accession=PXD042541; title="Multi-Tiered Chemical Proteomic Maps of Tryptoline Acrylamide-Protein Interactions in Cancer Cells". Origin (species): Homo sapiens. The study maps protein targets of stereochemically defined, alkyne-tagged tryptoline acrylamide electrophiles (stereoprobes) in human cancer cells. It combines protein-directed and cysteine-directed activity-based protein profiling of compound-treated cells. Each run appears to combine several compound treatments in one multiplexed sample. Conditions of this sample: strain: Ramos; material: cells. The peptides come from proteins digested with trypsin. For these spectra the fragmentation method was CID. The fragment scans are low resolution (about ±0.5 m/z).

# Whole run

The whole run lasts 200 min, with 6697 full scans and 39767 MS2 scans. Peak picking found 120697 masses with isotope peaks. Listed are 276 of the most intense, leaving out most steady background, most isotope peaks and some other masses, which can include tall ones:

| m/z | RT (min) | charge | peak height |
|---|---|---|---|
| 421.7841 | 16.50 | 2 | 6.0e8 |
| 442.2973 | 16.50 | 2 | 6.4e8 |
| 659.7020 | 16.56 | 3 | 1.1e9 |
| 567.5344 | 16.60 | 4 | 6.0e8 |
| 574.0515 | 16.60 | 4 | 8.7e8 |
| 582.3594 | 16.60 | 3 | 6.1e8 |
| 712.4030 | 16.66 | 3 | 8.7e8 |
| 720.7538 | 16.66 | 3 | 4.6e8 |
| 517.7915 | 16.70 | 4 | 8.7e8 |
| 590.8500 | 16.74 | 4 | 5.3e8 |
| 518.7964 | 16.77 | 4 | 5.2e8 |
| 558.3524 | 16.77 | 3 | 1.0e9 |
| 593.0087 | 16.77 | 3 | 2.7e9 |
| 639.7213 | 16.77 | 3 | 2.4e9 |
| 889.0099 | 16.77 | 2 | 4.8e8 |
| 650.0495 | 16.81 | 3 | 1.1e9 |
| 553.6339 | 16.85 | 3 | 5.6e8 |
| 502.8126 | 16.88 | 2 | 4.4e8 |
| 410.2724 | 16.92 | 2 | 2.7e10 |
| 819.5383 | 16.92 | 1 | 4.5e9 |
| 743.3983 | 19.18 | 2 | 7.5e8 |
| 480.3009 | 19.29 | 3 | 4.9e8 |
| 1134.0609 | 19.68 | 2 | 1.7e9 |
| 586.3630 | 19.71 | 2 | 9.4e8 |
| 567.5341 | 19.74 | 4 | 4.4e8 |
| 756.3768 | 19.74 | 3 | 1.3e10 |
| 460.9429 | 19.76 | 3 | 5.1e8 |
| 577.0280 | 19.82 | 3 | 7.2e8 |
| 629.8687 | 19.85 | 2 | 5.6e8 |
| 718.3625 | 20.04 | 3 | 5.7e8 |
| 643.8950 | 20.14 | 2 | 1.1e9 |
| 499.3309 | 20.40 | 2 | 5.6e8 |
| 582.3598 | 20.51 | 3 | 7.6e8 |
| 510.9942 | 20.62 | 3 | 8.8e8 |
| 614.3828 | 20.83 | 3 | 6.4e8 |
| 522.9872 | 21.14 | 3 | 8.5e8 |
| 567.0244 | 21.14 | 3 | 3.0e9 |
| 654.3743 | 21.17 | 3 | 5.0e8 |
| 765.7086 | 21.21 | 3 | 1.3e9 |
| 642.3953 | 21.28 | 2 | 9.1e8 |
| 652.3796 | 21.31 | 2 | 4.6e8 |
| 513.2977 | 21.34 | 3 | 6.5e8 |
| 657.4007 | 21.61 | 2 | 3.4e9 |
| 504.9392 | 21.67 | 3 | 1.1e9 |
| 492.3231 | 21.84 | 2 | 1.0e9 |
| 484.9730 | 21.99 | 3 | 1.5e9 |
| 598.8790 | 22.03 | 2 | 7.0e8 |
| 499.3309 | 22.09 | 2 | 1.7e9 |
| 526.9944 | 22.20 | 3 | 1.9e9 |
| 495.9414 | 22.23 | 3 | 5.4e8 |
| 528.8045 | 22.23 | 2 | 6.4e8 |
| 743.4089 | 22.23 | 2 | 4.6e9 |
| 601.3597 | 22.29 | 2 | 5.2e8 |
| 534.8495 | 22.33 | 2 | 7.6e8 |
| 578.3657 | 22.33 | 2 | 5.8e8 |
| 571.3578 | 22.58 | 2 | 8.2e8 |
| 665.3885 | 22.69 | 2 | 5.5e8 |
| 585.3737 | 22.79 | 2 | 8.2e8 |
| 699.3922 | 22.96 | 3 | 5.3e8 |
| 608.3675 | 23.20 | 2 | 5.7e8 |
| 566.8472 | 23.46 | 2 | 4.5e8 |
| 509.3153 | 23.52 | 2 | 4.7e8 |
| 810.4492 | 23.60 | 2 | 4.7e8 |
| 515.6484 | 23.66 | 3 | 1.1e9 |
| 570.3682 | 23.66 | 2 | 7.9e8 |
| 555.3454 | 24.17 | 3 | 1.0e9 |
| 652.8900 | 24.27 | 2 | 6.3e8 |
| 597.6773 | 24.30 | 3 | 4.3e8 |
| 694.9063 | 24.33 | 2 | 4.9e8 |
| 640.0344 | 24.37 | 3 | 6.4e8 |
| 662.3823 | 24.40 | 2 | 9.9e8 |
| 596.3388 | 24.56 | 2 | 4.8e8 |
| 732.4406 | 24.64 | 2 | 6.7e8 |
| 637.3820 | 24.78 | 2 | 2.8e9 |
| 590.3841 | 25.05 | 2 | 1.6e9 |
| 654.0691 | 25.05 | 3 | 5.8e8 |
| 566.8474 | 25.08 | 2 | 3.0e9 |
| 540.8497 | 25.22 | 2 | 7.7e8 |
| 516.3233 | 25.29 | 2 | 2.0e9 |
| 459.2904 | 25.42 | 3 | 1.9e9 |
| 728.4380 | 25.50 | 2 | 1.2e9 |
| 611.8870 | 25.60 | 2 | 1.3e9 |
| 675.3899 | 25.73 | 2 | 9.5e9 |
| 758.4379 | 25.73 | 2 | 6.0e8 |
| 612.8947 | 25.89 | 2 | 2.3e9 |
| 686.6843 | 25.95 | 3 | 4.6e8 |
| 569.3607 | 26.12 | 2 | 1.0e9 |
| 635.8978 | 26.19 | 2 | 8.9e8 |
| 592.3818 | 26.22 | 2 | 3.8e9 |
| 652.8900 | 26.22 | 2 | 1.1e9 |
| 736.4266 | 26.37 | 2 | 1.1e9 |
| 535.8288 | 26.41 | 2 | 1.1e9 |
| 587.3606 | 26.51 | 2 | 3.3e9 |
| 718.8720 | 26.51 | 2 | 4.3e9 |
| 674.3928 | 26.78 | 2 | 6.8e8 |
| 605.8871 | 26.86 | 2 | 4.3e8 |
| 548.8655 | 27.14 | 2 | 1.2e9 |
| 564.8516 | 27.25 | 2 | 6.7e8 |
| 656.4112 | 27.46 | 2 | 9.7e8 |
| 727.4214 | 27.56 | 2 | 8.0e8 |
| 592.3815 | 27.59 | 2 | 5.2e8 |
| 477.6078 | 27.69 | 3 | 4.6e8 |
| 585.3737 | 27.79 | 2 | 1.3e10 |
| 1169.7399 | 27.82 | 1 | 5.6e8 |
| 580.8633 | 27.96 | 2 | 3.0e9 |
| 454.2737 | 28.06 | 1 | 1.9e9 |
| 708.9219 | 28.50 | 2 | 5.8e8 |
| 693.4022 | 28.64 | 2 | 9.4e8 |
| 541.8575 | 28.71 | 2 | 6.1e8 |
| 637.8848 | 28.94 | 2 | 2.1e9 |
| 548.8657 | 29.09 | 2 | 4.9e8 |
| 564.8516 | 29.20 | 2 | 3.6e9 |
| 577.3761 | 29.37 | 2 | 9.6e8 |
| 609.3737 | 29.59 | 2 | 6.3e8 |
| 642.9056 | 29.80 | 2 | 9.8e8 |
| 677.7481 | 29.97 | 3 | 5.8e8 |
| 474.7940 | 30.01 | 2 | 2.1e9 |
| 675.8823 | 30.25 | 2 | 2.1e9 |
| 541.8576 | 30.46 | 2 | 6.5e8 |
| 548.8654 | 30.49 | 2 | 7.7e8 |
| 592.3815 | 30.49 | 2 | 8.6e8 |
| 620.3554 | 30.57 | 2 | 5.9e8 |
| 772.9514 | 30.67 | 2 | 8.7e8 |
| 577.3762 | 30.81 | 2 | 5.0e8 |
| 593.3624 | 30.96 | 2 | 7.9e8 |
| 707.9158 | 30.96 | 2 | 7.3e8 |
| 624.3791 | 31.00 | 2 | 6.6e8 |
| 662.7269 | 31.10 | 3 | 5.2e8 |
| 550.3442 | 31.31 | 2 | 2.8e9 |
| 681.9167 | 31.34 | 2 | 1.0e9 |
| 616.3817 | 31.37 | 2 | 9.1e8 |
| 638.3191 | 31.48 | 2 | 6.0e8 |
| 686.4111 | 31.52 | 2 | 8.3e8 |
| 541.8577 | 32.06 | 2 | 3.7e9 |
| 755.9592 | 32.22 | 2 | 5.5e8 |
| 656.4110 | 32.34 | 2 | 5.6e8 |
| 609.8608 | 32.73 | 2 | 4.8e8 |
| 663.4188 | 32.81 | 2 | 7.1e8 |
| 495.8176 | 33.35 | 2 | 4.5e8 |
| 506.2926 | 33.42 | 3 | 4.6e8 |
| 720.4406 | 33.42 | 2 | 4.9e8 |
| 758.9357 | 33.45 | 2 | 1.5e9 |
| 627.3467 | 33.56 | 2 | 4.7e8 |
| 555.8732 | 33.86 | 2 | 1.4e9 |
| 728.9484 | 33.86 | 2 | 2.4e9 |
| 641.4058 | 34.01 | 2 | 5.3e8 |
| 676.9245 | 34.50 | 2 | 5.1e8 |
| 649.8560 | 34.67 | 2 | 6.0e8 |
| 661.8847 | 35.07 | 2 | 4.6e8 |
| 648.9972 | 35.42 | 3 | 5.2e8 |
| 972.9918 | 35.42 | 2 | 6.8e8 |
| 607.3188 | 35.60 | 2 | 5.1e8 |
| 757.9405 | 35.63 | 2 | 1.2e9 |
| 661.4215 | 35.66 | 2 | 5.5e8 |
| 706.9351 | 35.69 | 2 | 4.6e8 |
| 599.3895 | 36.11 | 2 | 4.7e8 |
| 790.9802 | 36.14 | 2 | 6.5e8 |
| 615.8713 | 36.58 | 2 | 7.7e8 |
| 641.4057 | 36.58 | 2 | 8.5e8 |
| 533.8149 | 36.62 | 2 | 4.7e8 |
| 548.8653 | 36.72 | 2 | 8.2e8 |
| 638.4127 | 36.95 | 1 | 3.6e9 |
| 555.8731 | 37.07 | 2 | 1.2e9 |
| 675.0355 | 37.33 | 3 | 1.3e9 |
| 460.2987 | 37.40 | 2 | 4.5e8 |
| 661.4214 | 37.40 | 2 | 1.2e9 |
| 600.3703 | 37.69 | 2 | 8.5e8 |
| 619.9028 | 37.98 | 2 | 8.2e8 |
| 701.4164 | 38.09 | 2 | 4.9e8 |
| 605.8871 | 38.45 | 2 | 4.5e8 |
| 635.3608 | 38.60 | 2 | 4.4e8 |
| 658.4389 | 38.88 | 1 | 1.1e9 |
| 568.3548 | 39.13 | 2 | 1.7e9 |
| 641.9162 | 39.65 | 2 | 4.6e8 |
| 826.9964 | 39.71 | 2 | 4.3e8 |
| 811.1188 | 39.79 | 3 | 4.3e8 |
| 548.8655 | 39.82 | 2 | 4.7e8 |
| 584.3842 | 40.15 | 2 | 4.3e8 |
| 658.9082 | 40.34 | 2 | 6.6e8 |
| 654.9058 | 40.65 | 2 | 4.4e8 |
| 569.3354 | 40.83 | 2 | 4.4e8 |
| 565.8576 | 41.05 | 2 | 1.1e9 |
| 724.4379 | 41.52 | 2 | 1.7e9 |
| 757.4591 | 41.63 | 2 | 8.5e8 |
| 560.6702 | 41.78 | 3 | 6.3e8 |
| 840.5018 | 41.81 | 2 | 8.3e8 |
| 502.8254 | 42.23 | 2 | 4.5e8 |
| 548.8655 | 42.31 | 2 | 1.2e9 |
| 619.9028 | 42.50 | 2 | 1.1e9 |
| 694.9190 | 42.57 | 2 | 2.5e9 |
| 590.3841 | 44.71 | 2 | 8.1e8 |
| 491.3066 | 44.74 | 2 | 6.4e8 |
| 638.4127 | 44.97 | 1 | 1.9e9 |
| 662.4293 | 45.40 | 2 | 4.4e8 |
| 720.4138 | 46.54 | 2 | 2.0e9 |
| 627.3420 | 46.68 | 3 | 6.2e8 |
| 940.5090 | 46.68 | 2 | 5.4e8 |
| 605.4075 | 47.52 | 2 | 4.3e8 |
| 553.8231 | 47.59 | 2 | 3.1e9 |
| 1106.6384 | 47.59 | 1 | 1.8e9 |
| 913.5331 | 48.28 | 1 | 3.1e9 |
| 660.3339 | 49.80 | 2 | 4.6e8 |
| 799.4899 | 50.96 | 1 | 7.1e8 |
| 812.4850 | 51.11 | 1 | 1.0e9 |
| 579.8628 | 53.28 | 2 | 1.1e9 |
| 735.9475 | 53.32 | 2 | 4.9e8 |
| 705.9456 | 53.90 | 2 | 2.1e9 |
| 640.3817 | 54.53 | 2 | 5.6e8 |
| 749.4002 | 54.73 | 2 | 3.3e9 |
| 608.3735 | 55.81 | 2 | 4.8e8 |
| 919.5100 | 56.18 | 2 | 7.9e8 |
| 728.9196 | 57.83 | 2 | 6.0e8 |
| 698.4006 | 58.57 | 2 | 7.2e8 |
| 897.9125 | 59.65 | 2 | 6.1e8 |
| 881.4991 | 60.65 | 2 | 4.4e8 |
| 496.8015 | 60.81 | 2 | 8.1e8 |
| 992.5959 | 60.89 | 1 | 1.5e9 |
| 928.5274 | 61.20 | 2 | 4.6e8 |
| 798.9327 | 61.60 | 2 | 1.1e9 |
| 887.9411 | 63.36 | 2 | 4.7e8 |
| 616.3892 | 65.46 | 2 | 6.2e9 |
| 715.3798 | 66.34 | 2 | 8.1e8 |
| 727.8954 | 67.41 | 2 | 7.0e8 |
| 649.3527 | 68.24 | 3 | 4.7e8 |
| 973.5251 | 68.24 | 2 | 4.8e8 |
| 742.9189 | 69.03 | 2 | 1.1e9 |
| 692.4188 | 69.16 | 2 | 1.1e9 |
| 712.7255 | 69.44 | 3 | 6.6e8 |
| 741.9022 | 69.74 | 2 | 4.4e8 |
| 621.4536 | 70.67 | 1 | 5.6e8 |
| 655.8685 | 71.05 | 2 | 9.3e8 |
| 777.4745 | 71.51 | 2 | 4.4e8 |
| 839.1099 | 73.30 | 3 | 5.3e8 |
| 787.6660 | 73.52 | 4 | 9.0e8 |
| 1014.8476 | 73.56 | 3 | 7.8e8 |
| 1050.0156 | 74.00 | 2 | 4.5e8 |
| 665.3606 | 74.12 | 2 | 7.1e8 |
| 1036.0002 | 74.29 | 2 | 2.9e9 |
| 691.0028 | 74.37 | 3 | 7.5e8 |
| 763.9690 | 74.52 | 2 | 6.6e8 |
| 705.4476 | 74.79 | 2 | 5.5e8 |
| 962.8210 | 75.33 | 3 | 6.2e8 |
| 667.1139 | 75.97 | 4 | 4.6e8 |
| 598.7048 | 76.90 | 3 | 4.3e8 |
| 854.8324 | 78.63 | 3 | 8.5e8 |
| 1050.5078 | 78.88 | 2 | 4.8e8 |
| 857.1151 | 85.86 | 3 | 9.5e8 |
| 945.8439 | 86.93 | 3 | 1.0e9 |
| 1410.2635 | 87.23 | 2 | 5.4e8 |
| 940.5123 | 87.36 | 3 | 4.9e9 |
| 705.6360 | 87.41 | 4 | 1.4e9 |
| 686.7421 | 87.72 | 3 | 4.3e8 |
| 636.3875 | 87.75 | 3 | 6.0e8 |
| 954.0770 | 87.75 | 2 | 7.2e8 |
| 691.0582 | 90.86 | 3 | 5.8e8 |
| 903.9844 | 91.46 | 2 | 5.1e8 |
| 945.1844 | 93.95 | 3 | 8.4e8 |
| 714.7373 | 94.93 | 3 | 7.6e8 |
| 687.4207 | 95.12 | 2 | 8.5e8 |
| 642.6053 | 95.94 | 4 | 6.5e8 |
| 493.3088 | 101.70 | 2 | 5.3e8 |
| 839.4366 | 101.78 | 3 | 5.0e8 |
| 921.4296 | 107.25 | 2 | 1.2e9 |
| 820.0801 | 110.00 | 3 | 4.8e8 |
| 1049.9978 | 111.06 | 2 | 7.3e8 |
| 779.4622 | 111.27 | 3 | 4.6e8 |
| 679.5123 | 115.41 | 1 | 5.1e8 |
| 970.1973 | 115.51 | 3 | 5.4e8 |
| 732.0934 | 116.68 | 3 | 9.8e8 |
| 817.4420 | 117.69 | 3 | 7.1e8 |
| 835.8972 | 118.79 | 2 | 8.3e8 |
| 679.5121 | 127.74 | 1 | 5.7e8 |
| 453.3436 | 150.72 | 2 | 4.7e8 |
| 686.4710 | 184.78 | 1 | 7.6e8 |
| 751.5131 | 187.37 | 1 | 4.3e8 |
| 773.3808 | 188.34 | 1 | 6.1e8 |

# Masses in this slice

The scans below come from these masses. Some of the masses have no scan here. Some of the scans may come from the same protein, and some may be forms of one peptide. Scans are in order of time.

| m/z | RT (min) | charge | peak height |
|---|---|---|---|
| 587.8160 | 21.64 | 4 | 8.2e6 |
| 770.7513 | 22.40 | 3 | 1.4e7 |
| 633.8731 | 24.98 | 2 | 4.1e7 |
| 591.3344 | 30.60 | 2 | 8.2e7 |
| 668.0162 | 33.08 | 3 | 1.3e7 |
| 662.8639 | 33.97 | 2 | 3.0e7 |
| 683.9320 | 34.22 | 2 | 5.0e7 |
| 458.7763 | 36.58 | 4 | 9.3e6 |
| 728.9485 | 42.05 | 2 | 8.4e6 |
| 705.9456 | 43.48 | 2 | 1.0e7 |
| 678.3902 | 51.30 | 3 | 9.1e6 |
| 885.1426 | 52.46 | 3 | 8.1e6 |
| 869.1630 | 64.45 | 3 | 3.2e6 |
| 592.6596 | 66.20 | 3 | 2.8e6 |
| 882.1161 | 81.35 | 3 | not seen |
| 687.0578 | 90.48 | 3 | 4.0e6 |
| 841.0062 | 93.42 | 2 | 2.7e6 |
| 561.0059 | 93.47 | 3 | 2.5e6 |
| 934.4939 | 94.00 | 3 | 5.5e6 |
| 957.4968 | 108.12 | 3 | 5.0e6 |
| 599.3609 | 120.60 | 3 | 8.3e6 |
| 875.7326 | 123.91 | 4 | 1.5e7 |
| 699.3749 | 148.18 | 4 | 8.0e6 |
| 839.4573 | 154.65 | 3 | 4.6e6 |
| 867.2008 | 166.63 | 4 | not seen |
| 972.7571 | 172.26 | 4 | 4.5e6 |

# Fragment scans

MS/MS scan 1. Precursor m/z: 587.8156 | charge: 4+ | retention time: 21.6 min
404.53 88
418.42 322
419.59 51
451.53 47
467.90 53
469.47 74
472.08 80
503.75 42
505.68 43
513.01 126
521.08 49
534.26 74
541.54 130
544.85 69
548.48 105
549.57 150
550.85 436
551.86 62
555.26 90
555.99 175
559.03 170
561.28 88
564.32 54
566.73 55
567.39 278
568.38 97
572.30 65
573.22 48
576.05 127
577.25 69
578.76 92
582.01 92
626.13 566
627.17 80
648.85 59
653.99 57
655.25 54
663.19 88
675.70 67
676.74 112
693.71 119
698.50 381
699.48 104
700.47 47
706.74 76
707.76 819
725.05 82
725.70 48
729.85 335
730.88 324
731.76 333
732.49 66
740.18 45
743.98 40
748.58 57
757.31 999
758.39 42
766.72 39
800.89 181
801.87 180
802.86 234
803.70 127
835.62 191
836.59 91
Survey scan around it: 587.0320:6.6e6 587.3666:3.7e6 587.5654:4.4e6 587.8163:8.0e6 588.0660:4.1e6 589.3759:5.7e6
Peptide: [TMTpro]-K[TMTpro]AESPEYVHMYTQR picked at isotope +1 0.99
Source protein: Serine protease FAM111A (FAM111A, Q96PZ2)
Ions assigned:
404.53: y3
567.39: y4
698.50: y5
835.62: y6
418.42: y6 2+
467.90: y7 2+
549.57: y8 2+
513.01: b4 2+
626.13: b6 2+
707.76: b7 2+
757.31: b8 2+
550.85: b9 3+
568.38: y4 13C
699.48: y5 13C
836.59: y6 13C

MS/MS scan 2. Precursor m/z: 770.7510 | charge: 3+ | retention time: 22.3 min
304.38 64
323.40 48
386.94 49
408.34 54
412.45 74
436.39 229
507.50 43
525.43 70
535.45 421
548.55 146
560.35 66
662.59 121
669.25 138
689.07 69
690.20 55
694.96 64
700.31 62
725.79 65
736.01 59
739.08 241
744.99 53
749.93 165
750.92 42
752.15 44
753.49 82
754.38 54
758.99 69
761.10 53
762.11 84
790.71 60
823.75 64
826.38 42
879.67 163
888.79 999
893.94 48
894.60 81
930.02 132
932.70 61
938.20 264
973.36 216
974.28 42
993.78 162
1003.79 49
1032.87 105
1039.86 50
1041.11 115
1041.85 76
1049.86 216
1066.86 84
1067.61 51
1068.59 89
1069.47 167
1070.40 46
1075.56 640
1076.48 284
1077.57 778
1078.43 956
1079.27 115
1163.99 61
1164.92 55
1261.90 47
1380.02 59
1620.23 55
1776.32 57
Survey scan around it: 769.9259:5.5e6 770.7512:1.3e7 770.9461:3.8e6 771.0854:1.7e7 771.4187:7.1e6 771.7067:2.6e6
Peptide: [TMTpro]-MVPSAAASQNPESEK[TMTpro]R 0.99
Source protein: Serine protease FAM111A (FAM111A, Q96PZ2)
Ions assigned:
304.38: y2 2+
823.75: y4
412.45: y4 2+
1049.86: y6
725.79: y10 2+
761.10: y11 2+
888.79: y14 2+
938.20: y15 2+
436.39: b1
535.45: b2
790.71: b5
932.70: b7
1261.90: b10
1068.59: b15 2+
752.15: y11-H2O 2+
879.67: y14-H2O 2+
408.34: a1
507.50: a2

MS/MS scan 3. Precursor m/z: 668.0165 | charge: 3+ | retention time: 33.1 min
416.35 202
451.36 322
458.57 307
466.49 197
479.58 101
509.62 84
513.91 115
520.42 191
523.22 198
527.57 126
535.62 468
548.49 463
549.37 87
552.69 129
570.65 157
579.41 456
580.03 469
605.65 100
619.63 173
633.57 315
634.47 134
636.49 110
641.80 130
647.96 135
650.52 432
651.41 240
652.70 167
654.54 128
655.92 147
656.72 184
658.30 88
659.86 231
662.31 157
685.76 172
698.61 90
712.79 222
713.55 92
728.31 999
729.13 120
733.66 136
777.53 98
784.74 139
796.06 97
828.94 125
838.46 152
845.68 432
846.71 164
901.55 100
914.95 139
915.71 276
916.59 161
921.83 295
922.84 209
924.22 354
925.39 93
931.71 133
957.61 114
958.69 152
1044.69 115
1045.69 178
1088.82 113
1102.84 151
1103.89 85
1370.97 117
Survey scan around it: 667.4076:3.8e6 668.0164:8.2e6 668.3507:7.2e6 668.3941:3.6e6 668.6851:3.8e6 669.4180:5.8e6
Peptide: [TMTpro]-SQLPDLSGPHSYSPGR 0.99
Source protein: Ankyrin repeat and LEM domain-containing protein 2 (ANKLE2, Q86XL3)
Ions assigned:
416.35: y4
579.41: y5
957.61: y9
479.58: y9 2+
1044.69: y10
685.76: y13 2+
520.42: b2
633.57: b3
845.68: b5
958.69: b6
1045.69: b7
1102.84: b8
712.79: b11 2+
662.31: precursor-H2O 3+
634.47: b3 13C
846.71: b5 13C
1103.89: b8 13C

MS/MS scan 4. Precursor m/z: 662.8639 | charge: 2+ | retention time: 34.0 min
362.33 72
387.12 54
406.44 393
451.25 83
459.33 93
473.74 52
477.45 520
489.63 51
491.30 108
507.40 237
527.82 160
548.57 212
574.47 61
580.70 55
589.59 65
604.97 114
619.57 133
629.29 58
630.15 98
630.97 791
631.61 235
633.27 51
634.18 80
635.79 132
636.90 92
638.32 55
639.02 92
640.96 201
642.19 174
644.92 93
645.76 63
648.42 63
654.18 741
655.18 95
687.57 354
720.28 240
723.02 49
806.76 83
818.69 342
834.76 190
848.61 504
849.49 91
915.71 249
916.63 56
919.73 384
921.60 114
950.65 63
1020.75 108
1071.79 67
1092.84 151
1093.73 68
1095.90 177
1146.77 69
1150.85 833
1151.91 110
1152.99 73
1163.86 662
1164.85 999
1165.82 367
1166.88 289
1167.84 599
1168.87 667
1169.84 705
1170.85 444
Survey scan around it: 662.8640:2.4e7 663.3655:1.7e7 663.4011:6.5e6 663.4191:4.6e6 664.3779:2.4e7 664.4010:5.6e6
Peptide: [TMTpro]-TAPLFSNDR 0.99
Source protein: Ankyrin repeat and LEM domain-containing protein 2 (ANKLE2, Q86XL3)
Ions assigned:
491.30: y4
638.32: y5
848.61: y7
919.73: y8
406.44: b1
477.45: b2
574.47: b3
687.57: b4
834.76: b5
921.60: b6
1150.85: b8
654.18: precursor-H2O 2+
849.49: y7 13C
1151.91: b8 13C

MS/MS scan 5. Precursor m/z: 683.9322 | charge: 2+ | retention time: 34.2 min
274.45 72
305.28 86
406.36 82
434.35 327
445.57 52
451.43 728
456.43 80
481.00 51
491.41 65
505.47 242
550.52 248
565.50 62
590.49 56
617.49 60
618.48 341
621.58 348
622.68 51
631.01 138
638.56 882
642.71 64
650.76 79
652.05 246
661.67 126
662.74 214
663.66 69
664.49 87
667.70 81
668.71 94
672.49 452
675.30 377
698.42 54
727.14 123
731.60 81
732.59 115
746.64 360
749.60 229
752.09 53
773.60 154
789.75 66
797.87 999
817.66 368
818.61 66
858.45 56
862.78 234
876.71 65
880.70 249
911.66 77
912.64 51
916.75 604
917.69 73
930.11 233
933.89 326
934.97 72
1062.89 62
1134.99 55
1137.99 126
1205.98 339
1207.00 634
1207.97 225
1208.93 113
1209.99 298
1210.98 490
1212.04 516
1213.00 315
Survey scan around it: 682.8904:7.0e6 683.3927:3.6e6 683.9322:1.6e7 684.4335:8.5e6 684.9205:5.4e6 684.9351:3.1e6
Peptide: [TMTpro]-EALQAVK[TMTpro] 0.80; else [TMTpro]-EAIQAVK[TMTpro] 0.15
I/L variants: identical fragment masses.
Source protein: Ankyrin repeat and LEM domain-containing protein 2 (ANKLE2, Q86XL3) (or a close relative)
Ions assigned, taking the likeliest candidate:
451.43: y1
550.52: y2
621.58: y3
749.60: y4
862.78: y5
933.89: y6
434.35: b1
505.47: b2
618.48: b3
746.64: b4
817.66: b5
916.75: b6
731.60: y4-H2O
732.59: y4-NH3
406.36: a1
590.49: a3
675.30: precursor-H2O 2+
622.68: y3 13C
818.61: b5 13C
917.69: b6 13C
934.97: y6 13C

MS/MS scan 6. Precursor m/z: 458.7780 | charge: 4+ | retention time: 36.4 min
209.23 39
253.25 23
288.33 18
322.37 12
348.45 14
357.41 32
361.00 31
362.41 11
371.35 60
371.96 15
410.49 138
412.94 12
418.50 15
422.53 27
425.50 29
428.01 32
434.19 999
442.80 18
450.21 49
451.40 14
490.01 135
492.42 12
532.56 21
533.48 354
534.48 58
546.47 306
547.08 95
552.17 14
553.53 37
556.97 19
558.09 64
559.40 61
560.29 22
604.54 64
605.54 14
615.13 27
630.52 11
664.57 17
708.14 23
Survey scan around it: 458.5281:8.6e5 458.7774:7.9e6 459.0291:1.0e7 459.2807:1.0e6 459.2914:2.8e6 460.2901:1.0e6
Peptide: [TMTpro]-LDAHIEELK[TMTpro]R 0.99
Source protein: Centrosomal protein of 63 kDa (CEP63, Q96MT8)
Ions assigned:
361.00: y3 2+
425.50: y4 2+
490.01: y5 2+
546.47: y6 2+
615.13: y7 2+
410.49: y7 3+
434.19: y8 3+
708.14: y9 2+
533.48: b2
371.35: b4 2+
534.48: b2 13C

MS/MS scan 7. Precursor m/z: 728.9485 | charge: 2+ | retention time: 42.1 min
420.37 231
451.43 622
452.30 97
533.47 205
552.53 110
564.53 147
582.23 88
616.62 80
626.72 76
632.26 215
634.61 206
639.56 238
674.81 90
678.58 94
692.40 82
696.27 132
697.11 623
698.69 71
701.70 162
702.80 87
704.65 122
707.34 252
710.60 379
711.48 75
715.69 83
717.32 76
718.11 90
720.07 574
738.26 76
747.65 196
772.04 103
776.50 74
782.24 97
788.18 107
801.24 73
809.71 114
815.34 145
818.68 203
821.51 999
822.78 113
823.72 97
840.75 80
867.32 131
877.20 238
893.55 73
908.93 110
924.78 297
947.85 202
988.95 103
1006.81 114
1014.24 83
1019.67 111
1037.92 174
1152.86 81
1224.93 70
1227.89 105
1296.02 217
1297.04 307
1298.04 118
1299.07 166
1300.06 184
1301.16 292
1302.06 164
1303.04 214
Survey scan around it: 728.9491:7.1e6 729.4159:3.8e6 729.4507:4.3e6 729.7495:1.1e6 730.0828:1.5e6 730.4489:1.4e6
Peptide: [TMTpro]-DITIASTK[TMTpro] 0.99
Source protein: Centrosomal protein of 63 kDa (CEP63, Q96MT8)
Ions assigned:
451.43: y1
552.53: y2
639.56: y3
710.60: y4
823.72: y5
924.78: y6
1037.92: y7
420.37: b1
533.47: b2
634.61: b3
747.65: b4
818.68: b5
1006.81: b7
720.07: precursor-H2O 2+
452.30: y1 13C
711.48: y4 13C

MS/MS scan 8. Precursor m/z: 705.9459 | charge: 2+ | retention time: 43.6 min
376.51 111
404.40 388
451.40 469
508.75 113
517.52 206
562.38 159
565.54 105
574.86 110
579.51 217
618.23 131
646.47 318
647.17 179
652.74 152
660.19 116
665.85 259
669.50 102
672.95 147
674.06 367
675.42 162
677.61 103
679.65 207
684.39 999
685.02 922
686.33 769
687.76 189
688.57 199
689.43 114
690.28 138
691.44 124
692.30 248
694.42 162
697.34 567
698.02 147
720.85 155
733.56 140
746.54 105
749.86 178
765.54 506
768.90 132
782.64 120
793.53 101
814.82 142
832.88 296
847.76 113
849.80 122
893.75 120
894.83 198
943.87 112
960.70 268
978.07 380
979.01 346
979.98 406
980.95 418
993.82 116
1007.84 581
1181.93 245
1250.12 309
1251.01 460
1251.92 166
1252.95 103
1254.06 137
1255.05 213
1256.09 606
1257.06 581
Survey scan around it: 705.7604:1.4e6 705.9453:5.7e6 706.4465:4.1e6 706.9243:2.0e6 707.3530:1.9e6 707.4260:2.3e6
Peptide: [TMTpro]-VLESVQK[TMTpro] 0.98
Source protein: Paired amphipathic helix protein Sin3b (SIN3B, O75182)
Ions assigned:
451.40: y1
579.51: y2
765.54: y4
1007.84: y6
404.40: b1
517.52: b2
646.47: b3
733.56: b4
960.70: b6
697.34: precursor-H2O 2+

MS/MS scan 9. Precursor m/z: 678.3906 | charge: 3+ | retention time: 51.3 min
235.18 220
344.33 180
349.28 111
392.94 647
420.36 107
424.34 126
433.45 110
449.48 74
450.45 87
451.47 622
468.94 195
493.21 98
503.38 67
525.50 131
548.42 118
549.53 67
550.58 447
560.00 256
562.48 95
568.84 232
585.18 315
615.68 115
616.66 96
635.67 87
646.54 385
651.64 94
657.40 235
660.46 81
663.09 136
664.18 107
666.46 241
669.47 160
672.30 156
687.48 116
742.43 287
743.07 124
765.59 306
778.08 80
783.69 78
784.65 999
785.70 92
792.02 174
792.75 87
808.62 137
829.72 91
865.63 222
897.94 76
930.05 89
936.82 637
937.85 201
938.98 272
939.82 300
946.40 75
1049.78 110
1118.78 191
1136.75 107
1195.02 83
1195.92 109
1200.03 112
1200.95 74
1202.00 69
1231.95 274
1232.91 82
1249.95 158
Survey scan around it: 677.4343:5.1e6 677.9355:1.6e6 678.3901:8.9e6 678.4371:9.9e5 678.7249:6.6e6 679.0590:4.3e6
Peptide: [TMTpro]-AGESTDALSLPHVK[TMTpro] 0.99
Source protein: Potassium voltage-gated channel subfamily KQT member 5 (KCNQ5, Q9NR82)
Ions assigned:
451.47: y1
550.58: y2
687.48: y3
784.65: y4
392.94: y4 2+
897.94: y5
449.48: y5 2+
493.21: y6 2+
585.18: y8 2+
829.72: y13 2+
433.45: b2
562.48: b3
865.63: b6
936.82: b7
468.94: b7 2+
1049.78: b8
525.50: b8 2+
1136.75: b9
1249.95: b10
742.43: b12 2+
1118.78: b9-H2O
560.00: b9-H2O 2+
792.02: b13 2+ or y12-H2O 2+
785.70: y4 13C
937.85: b7 13C

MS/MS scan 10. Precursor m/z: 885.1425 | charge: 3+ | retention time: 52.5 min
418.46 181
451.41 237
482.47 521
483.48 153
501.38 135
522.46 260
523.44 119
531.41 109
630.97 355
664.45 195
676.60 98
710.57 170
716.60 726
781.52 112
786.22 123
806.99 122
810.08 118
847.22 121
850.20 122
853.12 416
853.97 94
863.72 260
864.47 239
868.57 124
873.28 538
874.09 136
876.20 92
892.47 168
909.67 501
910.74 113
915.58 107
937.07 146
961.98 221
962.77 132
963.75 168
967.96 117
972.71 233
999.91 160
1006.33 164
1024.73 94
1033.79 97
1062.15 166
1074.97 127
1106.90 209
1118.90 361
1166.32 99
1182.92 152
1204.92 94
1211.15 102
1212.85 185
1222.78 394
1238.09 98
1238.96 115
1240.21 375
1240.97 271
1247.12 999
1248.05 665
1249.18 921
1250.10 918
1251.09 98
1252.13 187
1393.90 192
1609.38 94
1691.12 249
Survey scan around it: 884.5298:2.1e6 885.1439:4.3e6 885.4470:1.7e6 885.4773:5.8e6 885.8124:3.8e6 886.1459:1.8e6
Peptide: [TMTpro]-ILK[TMTpro]PAEGNPTDQAGFSEDR 0.99
Source protein: Ankyrin repeat and LEM domain-containing protein 2 (ANKLE2, Q86XL3)
Ions assigned:
710.57: y6
781.52: y7
909.67: y8
1024.73: y9
1222.78: y11
1393.90: y13
1691.12: y16
1062.15: y17 2+
1118.90: y18 2+
418.46: b1
482.47: b3 2+
630.97: b6 2+
716.60: b8 2+
873.28: b11 2+
972.71: b13 2+
1074.97: b15 2+
1182.92: b17 2+
1240.21: b18 2+
864.47: b11-H2O 2+
963.75: b3 or b13-H2O 2+
910.74: y8 13C

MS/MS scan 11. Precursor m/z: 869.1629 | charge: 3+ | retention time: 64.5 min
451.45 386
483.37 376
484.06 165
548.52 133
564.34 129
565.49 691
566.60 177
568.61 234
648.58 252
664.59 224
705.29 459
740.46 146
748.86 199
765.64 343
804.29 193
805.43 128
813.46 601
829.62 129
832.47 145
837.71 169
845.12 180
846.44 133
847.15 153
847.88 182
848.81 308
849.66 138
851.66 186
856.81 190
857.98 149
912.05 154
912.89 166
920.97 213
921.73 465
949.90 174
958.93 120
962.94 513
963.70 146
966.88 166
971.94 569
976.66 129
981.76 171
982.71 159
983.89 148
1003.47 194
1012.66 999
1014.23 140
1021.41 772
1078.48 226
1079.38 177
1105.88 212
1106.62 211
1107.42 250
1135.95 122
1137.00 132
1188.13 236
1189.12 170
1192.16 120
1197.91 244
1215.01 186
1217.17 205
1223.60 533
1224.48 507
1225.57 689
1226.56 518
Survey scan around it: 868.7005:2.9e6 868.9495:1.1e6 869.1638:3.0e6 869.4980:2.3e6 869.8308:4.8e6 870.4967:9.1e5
Peptide: [TMTpro]-LK[TMTpro]DGLC[Carbamidomethyl]LSESETVNK[TMTpro] 0.99
Source protein: Ankyrin repeat and LEM domain-containing protein 2 (ANKLE2, Q86XL3)
Ions assigned:
451.45: y1
565.49: y2
664.59: y3
765.64: y4
981.76: y6
1197.91: y8
483.37: b3 2+
1135.95: b5
568.61: b5 2+
648.58: b6 2+
705.29: b7 2+
748.86: b8 2+
813.46: b9 2+
856.81: b10 2+
971.94: b12 2+
1021.41: b13 2+
1078.48: b14 2+
566.60: y2 13C

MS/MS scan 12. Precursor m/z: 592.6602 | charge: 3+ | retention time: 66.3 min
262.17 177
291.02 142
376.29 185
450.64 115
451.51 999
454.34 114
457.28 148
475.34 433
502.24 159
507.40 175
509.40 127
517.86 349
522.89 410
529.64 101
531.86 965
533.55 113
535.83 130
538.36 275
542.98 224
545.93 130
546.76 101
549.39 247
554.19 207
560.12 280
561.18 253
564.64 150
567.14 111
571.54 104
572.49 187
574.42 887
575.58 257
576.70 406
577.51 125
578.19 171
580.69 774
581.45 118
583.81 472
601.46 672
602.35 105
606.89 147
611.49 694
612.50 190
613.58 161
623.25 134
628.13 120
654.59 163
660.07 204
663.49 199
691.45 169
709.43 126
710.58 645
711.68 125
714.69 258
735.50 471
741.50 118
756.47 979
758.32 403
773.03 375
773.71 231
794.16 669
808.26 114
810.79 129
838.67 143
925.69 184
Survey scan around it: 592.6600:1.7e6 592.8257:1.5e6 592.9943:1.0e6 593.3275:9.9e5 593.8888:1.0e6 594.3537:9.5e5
Peptide: [TMTpro]-ESGLFSHLPLESR 0.98
Source protein: High affinity 3',5'-cyclic-AMP phosphodiesterase 7A (PDE7A, Q13946)
Ions assigned:
262.17: y2
601.46: y5
578.19: b3
691.45: b4
531.86: b7 2+
758.32: b11 2+
522.89: b7-H2O 2+
602.35: y5 13C

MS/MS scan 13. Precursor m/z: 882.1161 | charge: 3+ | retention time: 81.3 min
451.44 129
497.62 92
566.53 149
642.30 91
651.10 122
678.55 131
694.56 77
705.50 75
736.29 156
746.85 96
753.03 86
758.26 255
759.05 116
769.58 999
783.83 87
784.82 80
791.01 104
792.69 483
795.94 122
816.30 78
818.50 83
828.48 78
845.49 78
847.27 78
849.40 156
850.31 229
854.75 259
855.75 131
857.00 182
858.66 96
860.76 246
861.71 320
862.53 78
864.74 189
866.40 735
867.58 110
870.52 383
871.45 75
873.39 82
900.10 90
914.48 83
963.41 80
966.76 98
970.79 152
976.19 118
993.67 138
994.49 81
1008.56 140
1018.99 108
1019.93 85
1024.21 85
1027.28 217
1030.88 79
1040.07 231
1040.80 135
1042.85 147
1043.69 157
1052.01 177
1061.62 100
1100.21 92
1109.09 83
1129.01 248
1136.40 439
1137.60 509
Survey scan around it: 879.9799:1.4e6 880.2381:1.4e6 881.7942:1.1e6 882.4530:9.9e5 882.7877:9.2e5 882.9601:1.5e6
Peptide: [TMTpro]-HPSAVTAC[Carbamidomethyl]NLDLENLITDSNR 0.90
Source protein: Coatomer subunit gamma-2 (COPG2, Q9UBF2)
Ions assigned:
705.50: y6
818.50: y7
1061.62: y9
678.55: b10 2+
792.69: b12 2+
857.00: b13 2+
970.79: b15 2+
1027.28: b16 2+

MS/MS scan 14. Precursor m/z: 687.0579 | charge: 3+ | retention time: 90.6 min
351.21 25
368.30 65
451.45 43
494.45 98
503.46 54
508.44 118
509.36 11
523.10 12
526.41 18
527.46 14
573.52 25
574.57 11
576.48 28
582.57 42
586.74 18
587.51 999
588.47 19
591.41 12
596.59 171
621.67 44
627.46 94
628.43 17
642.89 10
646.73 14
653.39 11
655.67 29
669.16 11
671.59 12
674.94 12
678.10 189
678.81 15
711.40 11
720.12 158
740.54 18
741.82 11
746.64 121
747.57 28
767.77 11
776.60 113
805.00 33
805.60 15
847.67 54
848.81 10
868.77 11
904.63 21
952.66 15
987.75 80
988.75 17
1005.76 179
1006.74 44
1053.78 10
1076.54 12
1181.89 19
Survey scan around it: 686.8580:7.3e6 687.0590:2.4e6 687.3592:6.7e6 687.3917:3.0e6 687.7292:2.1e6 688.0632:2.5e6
Peptide: [TMTpro]-LEEYLTQQEIGK[TMTpro] 0.90
Source protein: Ankyrin repeat and LEM domain-containing protein 2 (ANKLE2, Q86XL3)
Ions assigned:
451.45: y1
508.44: y2
621.67: y3
655.67: b8 2+
720.12: b9 2+
776.60: b10 2+
805.00: b11 2+
582.57: b7-H2O 2+
509.36: y2 13C

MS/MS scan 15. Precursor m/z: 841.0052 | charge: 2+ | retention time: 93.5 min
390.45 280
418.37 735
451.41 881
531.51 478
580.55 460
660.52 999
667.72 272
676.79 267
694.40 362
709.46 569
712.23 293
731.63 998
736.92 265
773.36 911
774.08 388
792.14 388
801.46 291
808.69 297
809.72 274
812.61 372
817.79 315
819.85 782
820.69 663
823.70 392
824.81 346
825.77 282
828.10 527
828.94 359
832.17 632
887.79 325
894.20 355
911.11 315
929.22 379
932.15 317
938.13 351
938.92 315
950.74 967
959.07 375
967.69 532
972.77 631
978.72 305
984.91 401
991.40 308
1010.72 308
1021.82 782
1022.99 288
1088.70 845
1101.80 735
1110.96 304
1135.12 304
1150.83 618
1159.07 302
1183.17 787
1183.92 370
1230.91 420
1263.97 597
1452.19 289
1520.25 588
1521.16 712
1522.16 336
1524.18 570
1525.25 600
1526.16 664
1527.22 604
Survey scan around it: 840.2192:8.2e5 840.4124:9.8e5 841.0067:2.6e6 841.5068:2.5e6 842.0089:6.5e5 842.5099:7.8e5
Peptide: [TMTpro]-LLEALQEEK[TMTpro] 0.99
Source protein: Centrosomal protein of 63 kDa (CEP63, Q96MT8)
Ions assigned:
451.41: y1
580.55: y2
709.46: y3
950.74: y5
1021.82: y6
1150.83: y7
1263.97: y8
418.37: b1
531.51: b2
660.52: b3
731.63: b4
972.77: b6
1101.80: b7
1230.91: b8
390.45: a1
832.17: precursor-H2O 2+
1022.99: y6 13C

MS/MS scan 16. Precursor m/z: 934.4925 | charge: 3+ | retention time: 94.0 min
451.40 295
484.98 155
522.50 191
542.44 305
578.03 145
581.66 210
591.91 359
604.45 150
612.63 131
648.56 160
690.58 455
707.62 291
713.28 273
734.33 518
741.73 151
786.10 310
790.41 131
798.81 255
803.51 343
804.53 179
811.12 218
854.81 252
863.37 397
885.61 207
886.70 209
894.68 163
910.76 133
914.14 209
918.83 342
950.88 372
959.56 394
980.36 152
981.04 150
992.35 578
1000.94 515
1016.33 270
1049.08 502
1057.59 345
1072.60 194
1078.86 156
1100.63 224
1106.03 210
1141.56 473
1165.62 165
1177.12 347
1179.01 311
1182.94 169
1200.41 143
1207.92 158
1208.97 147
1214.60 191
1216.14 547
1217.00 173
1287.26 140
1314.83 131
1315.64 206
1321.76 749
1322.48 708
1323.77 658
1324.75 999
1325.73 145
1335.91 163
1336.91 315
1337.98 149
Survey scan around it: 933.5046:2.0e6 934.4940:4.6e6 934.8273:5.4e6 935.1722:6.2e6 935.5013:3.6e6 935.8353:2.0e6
Peptide: [TMTpro]-AVEK[TMTpro]GEEDTFSDLIWSNPR 0.90
Source protein: Ankyrin repeat and LEM domain-containing protein 2 (ANKLE2, Q86XL3)
Ions assigned:
885.61: y7
790.41: y13 2+
854.81: y14 2+
604.45: b3

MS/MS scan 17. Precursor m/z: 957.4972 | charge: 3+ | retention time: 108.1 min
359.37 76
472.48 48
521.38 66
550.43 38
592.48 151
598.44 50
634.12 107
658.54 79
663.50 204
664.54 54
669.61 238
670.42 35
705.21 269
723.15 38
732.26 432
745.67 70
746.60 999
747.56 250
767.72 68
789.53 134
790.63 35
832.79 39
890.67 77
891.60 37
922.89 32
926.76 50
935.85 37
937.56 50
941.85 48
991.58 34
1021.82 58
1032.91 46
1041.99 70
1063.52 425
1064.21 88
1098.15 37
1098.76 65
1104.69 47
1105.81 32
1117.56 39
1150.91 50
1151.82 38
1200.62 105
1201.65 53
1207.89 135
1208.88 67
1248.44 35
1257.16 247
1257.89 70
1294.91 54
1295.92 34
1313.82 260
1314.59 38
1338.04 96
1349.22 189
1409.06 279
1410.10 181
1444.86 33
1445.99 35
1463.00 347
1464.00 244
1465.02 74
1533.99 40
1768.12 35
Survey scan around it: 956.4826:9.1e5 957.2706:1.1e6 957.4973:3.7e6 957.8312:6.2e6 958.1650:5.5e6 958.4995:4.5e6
Peptide: [TMTpro]-SGTPVPPPSAAAAPASGEMTMDALLAR 0.99
Source protein: Ankyrin repeat and LEM domain-containing protein 2 (ANKLE2, Q86XL3)
Ions assigned:
359.37: y3
472.48: y4
658.54: y6
789.53: y7
890.67: y8
1021.82: y9
1150.91: y10
1207.89: y11
1294.91: y12
1463.00: y14
732.26: y14 2+
1533.99: y15
767.72: y15 2+
1063.52: y22 2+
550.43: b3
746.60: b5
634.12: b11 2+
1338.04: b12
669.61: b12 2+
1409.06: b13
705.21: b13 2+
832.79: b16 2+
1041.99: b20 2+
1444.86: y14-H2O
723.15: y14-H2O 2+
1032.91: b20-H2O 2+
747.56: b5 13C
790.63: y7 13C
891.60: y8 13C
1151.82: y10 13C
1208.88: y11 13C
1295.92: y12 13C
1410.10: b13 13C
1464.00: y14 13C

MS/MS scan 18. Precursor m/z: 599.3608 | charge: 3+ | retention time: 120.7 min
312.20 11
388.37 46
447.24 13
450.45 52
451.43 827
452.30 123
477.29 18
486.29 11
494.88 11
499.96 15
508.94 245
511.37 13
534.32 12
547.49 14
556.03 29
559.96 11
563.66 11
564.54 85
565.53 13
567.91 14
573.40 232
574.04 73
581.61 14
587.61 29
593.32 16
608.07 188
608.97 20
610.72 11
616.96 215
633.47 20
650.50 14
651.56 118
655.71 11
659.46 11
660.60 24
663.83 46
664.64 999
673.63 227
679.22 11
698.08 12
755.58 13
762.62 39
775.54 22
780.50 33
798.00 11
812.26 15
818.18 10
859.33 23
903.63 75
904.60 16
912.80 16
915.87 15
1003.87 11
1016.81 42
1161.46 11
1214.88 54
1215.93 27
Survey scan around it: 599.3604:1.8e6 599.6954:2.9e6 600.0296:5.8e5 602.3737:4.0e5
Peptide: [TMTpro]-EILDQLESLK[TMTpro] 0.99
Source protein: Centrosomal protein of 63 kDa (CEP63, Q96MT8)
Ions assigned:
451.43: y1
564.54: y2
651.56: y3
780.50: y4
660.60: b3
775.54: b4
388.37: b4 2+
903.63: b5
1016.81: b6
508.94: b6 2+
573.40: b7 2+
673.63: b9 2+
762.62: y4-H2O
608.07: b8-H2O 2+
664.64: b9-H2O 2+
452.30: y1 13C
565.53: y2 13C
904.60: b5 13C

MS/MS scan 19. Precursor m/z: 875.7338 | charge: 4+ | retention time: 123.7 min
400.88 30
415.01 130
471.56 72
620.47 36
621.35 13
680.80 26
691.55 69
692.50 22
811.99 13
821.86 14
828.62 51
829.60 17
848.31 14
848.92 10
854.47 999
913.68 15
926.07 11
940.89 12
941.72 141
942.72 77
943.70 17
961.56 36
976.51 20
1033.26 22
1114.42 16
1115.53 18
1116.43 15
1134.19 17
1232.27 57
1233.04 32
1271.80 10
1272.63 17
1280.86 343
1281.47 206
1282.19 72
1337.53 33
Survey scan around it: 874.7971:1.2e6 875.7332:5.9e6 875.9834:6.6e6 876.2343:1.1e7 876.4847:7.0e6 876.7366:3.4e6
Peptide: [TMTpro]-GEEAHLPPVSDLTVEFDK[TMTpro]LNLQNIGR 0.90
Source protein: Ankyrin repeat and LEM domain-containing protein 2 (ANKLE2, Q86XL3)
Ions assigned:
680.80: y9 2+
976.51: y14 2+
620.47: b3
691.55: b4
828.62: b5
415.01: b5 2+
941.72: b6
471.56: b6 2+
621.35: b3 13C
692.50: b4 13C
829.60: b5 13C
942.72: b6 13C

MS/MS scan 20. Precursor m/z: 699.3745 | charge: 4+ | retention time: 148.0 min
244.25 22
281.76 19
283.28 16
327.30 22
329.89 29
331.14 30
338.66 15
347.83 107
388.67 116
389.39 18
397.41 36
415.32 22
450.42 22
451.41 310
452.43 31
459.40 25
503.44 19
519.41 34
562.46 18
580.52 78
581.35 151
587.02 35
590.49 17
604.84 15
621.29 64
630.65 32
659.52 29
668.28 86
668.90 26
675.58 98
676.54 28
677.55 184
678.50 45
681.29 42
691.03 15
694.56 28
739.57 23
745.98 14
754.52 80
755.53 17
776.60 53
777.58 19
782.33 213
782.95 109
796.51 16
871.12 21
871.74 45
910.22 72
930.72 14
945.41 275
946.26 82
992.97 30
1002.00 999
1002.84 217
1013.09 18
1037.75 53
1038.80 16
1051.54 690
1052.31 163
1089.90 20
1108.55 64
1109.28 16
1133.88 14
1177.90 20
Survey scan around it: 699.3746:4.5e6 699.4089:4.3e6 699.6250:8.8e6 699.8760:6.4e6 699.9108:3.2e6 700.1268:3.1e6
Peptide: NFEHLIPDAPELIHDFLVNEK[TMTpro] 0.85
Source protein: Coatomer subunit beta (COPB1, P53618)
Ions assigned:
451.41: y1
580.52: y2
694.56: y3
347.83: y3 2+
397.41: y4 2+
754.52: b6
1037.75: b9
519.41: b9 2+
871.74: b15 2+
945.41: b16 2+
1002.00: b17 2+
668.28: b17 3+
1051.54: b18 2+
782.33: b20 3+
677.55: y3-NH3
244.25: b2-H2O
452.43: y1 13C
678.50: y3-NH3 13C
755.53: b6 13C
1038.80: b9 13C

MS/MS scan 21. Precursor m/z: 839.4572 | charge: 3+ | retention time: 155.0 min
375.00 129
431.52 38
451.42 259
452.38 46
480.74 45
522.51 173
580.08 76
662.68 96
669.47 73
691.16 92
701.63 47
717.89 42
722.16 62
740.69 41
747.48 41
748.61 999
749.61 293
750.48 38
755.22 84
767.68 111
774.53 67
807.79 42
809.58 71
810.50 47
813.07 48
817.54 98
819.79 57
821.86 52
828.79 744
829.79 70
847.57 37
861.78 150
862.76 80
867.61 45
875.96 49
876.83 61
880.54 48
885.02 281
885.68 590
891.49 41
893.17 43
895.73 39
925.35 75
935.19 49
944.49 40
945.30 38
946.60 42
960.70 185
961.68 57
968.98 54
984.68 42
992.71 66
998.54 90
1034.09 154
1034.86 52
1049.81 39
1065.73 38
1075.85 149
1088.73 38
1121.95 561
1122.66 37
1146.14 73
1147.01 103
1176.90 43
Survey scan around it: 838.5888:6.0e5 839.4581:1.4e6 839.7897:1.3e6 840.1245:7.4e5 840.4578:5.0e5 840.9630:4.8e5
Peptide: [TMTpro]-GQEDLLSEFGQFLPEAK[TMTpro] 0.90
Source protein: Paired amphipathic helix protein Sin3b (SIN3B, O75182)
Ions assigned:
451.42: y1
522.51: y2
748.61: y4
375.00: y4 2+
861.78: y5
847.57: b5
960.70: b6
691.16: b10 2+
755.22: b11 2+
828.79: b12 2+
885.02: b13 2+
662.68: b9 2+ or y9-NH3 2+
452.38: y1 13C
749.61: y4 13C
862.76: y5 13C
961.68: b6 13C

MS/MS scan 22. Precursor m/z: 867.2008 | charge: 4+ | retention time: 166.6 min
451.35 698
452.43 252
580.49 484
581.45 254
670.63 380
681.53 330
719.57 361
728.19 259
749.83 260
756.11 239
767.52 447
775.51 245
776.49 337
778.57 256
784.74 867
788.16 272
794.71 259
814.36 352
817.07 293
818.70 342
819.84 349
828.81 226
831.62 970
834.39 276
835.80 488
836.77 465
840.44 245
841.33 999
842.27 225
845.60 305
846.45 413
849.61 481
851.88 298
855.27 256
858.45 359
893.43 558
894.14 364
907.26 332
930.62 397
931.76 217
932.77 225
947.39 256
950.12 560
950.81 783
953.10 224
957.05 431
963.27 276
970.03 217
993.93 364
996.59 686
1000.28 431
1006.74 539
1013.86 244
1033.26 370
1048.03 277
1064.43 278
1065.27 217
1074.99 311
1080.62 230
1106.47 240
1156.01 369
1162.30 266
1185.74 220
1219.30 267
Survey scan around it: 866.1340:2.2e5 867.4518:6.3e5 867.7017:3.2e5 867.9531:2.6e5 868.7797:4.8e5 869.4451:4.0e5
Peptide: [TMTpro]-TVLNVTDEYDLLDDGGDAVFSQLTEK[TMTpro] 0.99
Source protein: 3'-5' RNA helicase YTHDC2 (YTHDC2, Q9H6S0)
Ions assigned:
451.35: y1
580.49: y2
681.53: y3
794.71: y4
778.57: y12 2+
893.43: y14 2+
950.12: y15 2+
1006.74: y16 2+
1064.43: y17 2+
831.62: b5
932.77: b6
1106.47: b18 2+
1156.01: b19 2+
452.43: y1 13C

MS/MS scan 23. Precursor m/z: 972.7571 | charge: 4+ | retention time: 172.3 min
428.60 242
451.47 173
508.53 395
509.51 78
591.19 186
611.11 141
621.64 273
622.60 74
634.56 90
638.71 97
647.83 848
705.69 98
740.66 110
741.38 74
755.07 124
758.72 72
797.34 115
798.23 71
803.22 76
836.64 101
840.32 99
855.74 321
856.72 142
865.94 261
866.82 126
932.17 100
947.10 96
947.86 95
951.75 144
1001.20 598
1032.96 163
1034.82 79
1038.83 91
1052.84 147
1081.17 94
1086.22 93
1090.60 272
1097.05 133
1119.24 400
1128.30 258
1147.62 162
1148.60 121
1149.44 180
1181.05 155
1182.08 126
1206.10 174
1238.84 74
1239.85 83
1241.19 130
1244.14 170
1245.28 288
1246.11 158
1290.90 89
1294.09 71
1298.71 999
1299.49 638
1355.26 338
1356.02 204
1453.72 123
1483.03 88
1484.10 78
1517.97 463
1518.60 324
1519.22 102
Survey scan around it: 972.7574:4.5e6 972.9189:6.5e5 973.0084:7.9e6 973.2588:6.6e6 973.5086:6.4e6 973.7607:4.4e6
Peptide: [TMTpro]-TIDAMDTWEDLTELGYHLADLPVEPHLGK[TMTpro] 0.99
Source protein: 3'-5' RNA helicase YTHDC2 (YTHDC2, Q9H6S0)
Ions assigned:
451.47: y1
508.53: y2
621.64: y3
758.72: y4
855.74: y5
428.60: y5 2+
1181.05: y8
591.19: y8 2+
1294.09: y9
647.83: y9 2+
865.94: y13 2+
947.10: y14 2+
1097.05: y17 2+
1147.62: y18 2+
803.22: y19 3+
634.56: b3
705.69: b4
836.64: b5
951.75: b6
1052.84: b7
1238.84: b8
1483.03: b10
1034.82: b7-H2O
740.66: y4-H2O or y11 2+
509.51: y2 13C
622.60: y3 13C
856.72: y5 13C
1182.08: y8 13C
1484.10: b10 13C

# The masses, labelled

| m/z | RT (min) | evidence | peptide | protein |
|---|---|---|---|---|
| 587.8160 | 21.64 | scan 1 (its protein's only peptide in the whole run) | [TMTpro]-K[TMTpro]AESPEYVHMYTQR picked at isotope +1 | FAM111A (rests on one peptide) |
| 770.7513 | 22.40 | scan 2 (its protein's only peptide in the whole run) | [TMTpro]-MVPSAAASQNPESEK[TMTpro]R | FAM111A (rests on one peptide) |
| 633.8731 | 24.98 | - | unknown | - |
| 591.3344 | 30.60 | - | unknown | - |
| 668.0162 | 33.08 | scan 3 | [TMTpro]-SQLPDLSGPHSYSPGR | ANKLE2 |
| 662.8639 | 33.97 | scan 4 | [TMTpro]-TAPLFSNDR | ANKLE2 |
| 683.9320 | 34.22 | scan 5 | [TMTpro]-EALQAVK[TMTpro] (I or L uncertain) | ANKLE2 (or a close relative) |
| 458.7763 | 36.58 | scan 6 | [TMTpro]-LDAHIEELK[TMTpro]R | CEP63 |
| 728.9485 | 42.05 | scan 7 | [TMTpro]-DITIASTK[TMTpro] | CEP63 |
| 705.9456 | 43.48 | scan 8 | [TMTpro]-VLESVQK[TMTpro] | SIN3B |
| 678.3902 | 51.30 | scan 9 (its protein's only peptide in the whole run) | [TMTpro]-AGESTDALSLPHVK[TMTpro] | KCNQ5 (rests on one peptide) |
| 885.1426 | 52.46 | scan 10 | [TMTpro]-ILK[TMTpro]PAEGNPTDQAGFSEDR | ANKLE2 |
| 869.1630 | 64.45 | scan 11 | [TMTpro]-LK[TMTpro]DGLC[Carbamidomethyl]LSESETVNK[TMTpro] | ANKLE2 |
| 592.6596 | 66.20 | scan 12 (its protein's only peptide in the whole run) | [TMTpro]-ESGLFSHLPLESR | PDE7A (rests on one peptide) |
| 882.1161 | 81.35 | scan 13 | [TMTpro]-HPSAVTAC[Carbamidomethyl]NLDLENLITDSNR | COPG2 |
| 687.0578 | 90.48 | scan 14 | [TMTpro]-LEEYLTQQEIGK[TMTpro] | ANKLE2 |
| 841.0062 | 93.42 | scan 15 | [TMTpro]-LLEALQEEK[TMTpro] | CEP63 |
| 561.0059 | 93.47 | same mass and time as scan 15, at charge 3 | [TMTpro]-LLEALQEEK[TMTpro] | CEP63 |
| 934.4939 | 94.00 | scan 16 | [TMTpro]-AVEK[TMTpro]GEEDTFSDLIWSNPR | ANKLE2 |
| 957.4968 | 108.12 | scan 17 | [TMTpro]-SGTPVPPPSAAAAPASGEMTMDALLAR | ANKLE2 |
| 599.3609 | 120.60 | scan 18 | [TMTpro]-EILDQLESLK[TMTpro] | CEP63 |
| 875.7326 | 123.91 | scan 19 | [TMTpro]-GEEAHLPPVSDLTVEFDK[TMTpro]LNLQNIGR | ANKLE2 |
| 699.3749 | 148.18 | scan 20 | NFEHLIPDAPELIHDFLVNEK[TMTpro] | COPB1 |
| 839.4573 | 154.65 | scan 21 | [TMTpro]-GQEDLLSEFGQFLPEAK[TMTpro] | SIN3B |
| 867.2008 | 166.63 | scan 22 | [TMTpro]-TVLNVTDEYDLLDDGGDAVFSQLTEK[TMTpro] | YTHDC2 |
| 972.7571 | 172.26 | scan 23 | [TMTpro]-TIDAMDTWEDLTELGYHLADLPVEPHLGK[TMTpro] | YTHDC2 |

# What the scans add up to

- Scans 1 and 2: 2 peptides of Serine protease FAM111A (FAM111A, Q96PZ2). These scans cover residues 272-287 and 505-518 of its 611 residues.
- Scans 3, 4, 5, 10, 11, 14, 16, 17 and 19: 9 peptides of Ankyrin repeat and LEM domain-containing protein 2 (ANKLE2, Q86XL3). These scans cover residues 45-71, 137-155, 224-230, 272-295, 316-334, 599-610, 721-746 and 884-899 of its 938 residues. 1 of the peptides could also come from a close relative.
- Scans 6, 7, 15 and 18: 4 peptides of Centrosomal protein of 63 kDa (CEP63, Q96MT8). These scans cover residues 261-269, 428-435, 461-470 and 681-690 of its 703 residues.
- Scans 8 and 21: 2 peptides of Paired amphipathic helix protein Sin3b (SIN3B, O75182). These scans cover residues 223-239 and 507-513 of its 1162 residues.
- Scans 22 and 23: 2 peptides of 3'-5' RNA helicase YTHDC2 (YTHDC2, Q9H6S0). These scans cover residues 431-456 and 815-843 of its 1430 residues.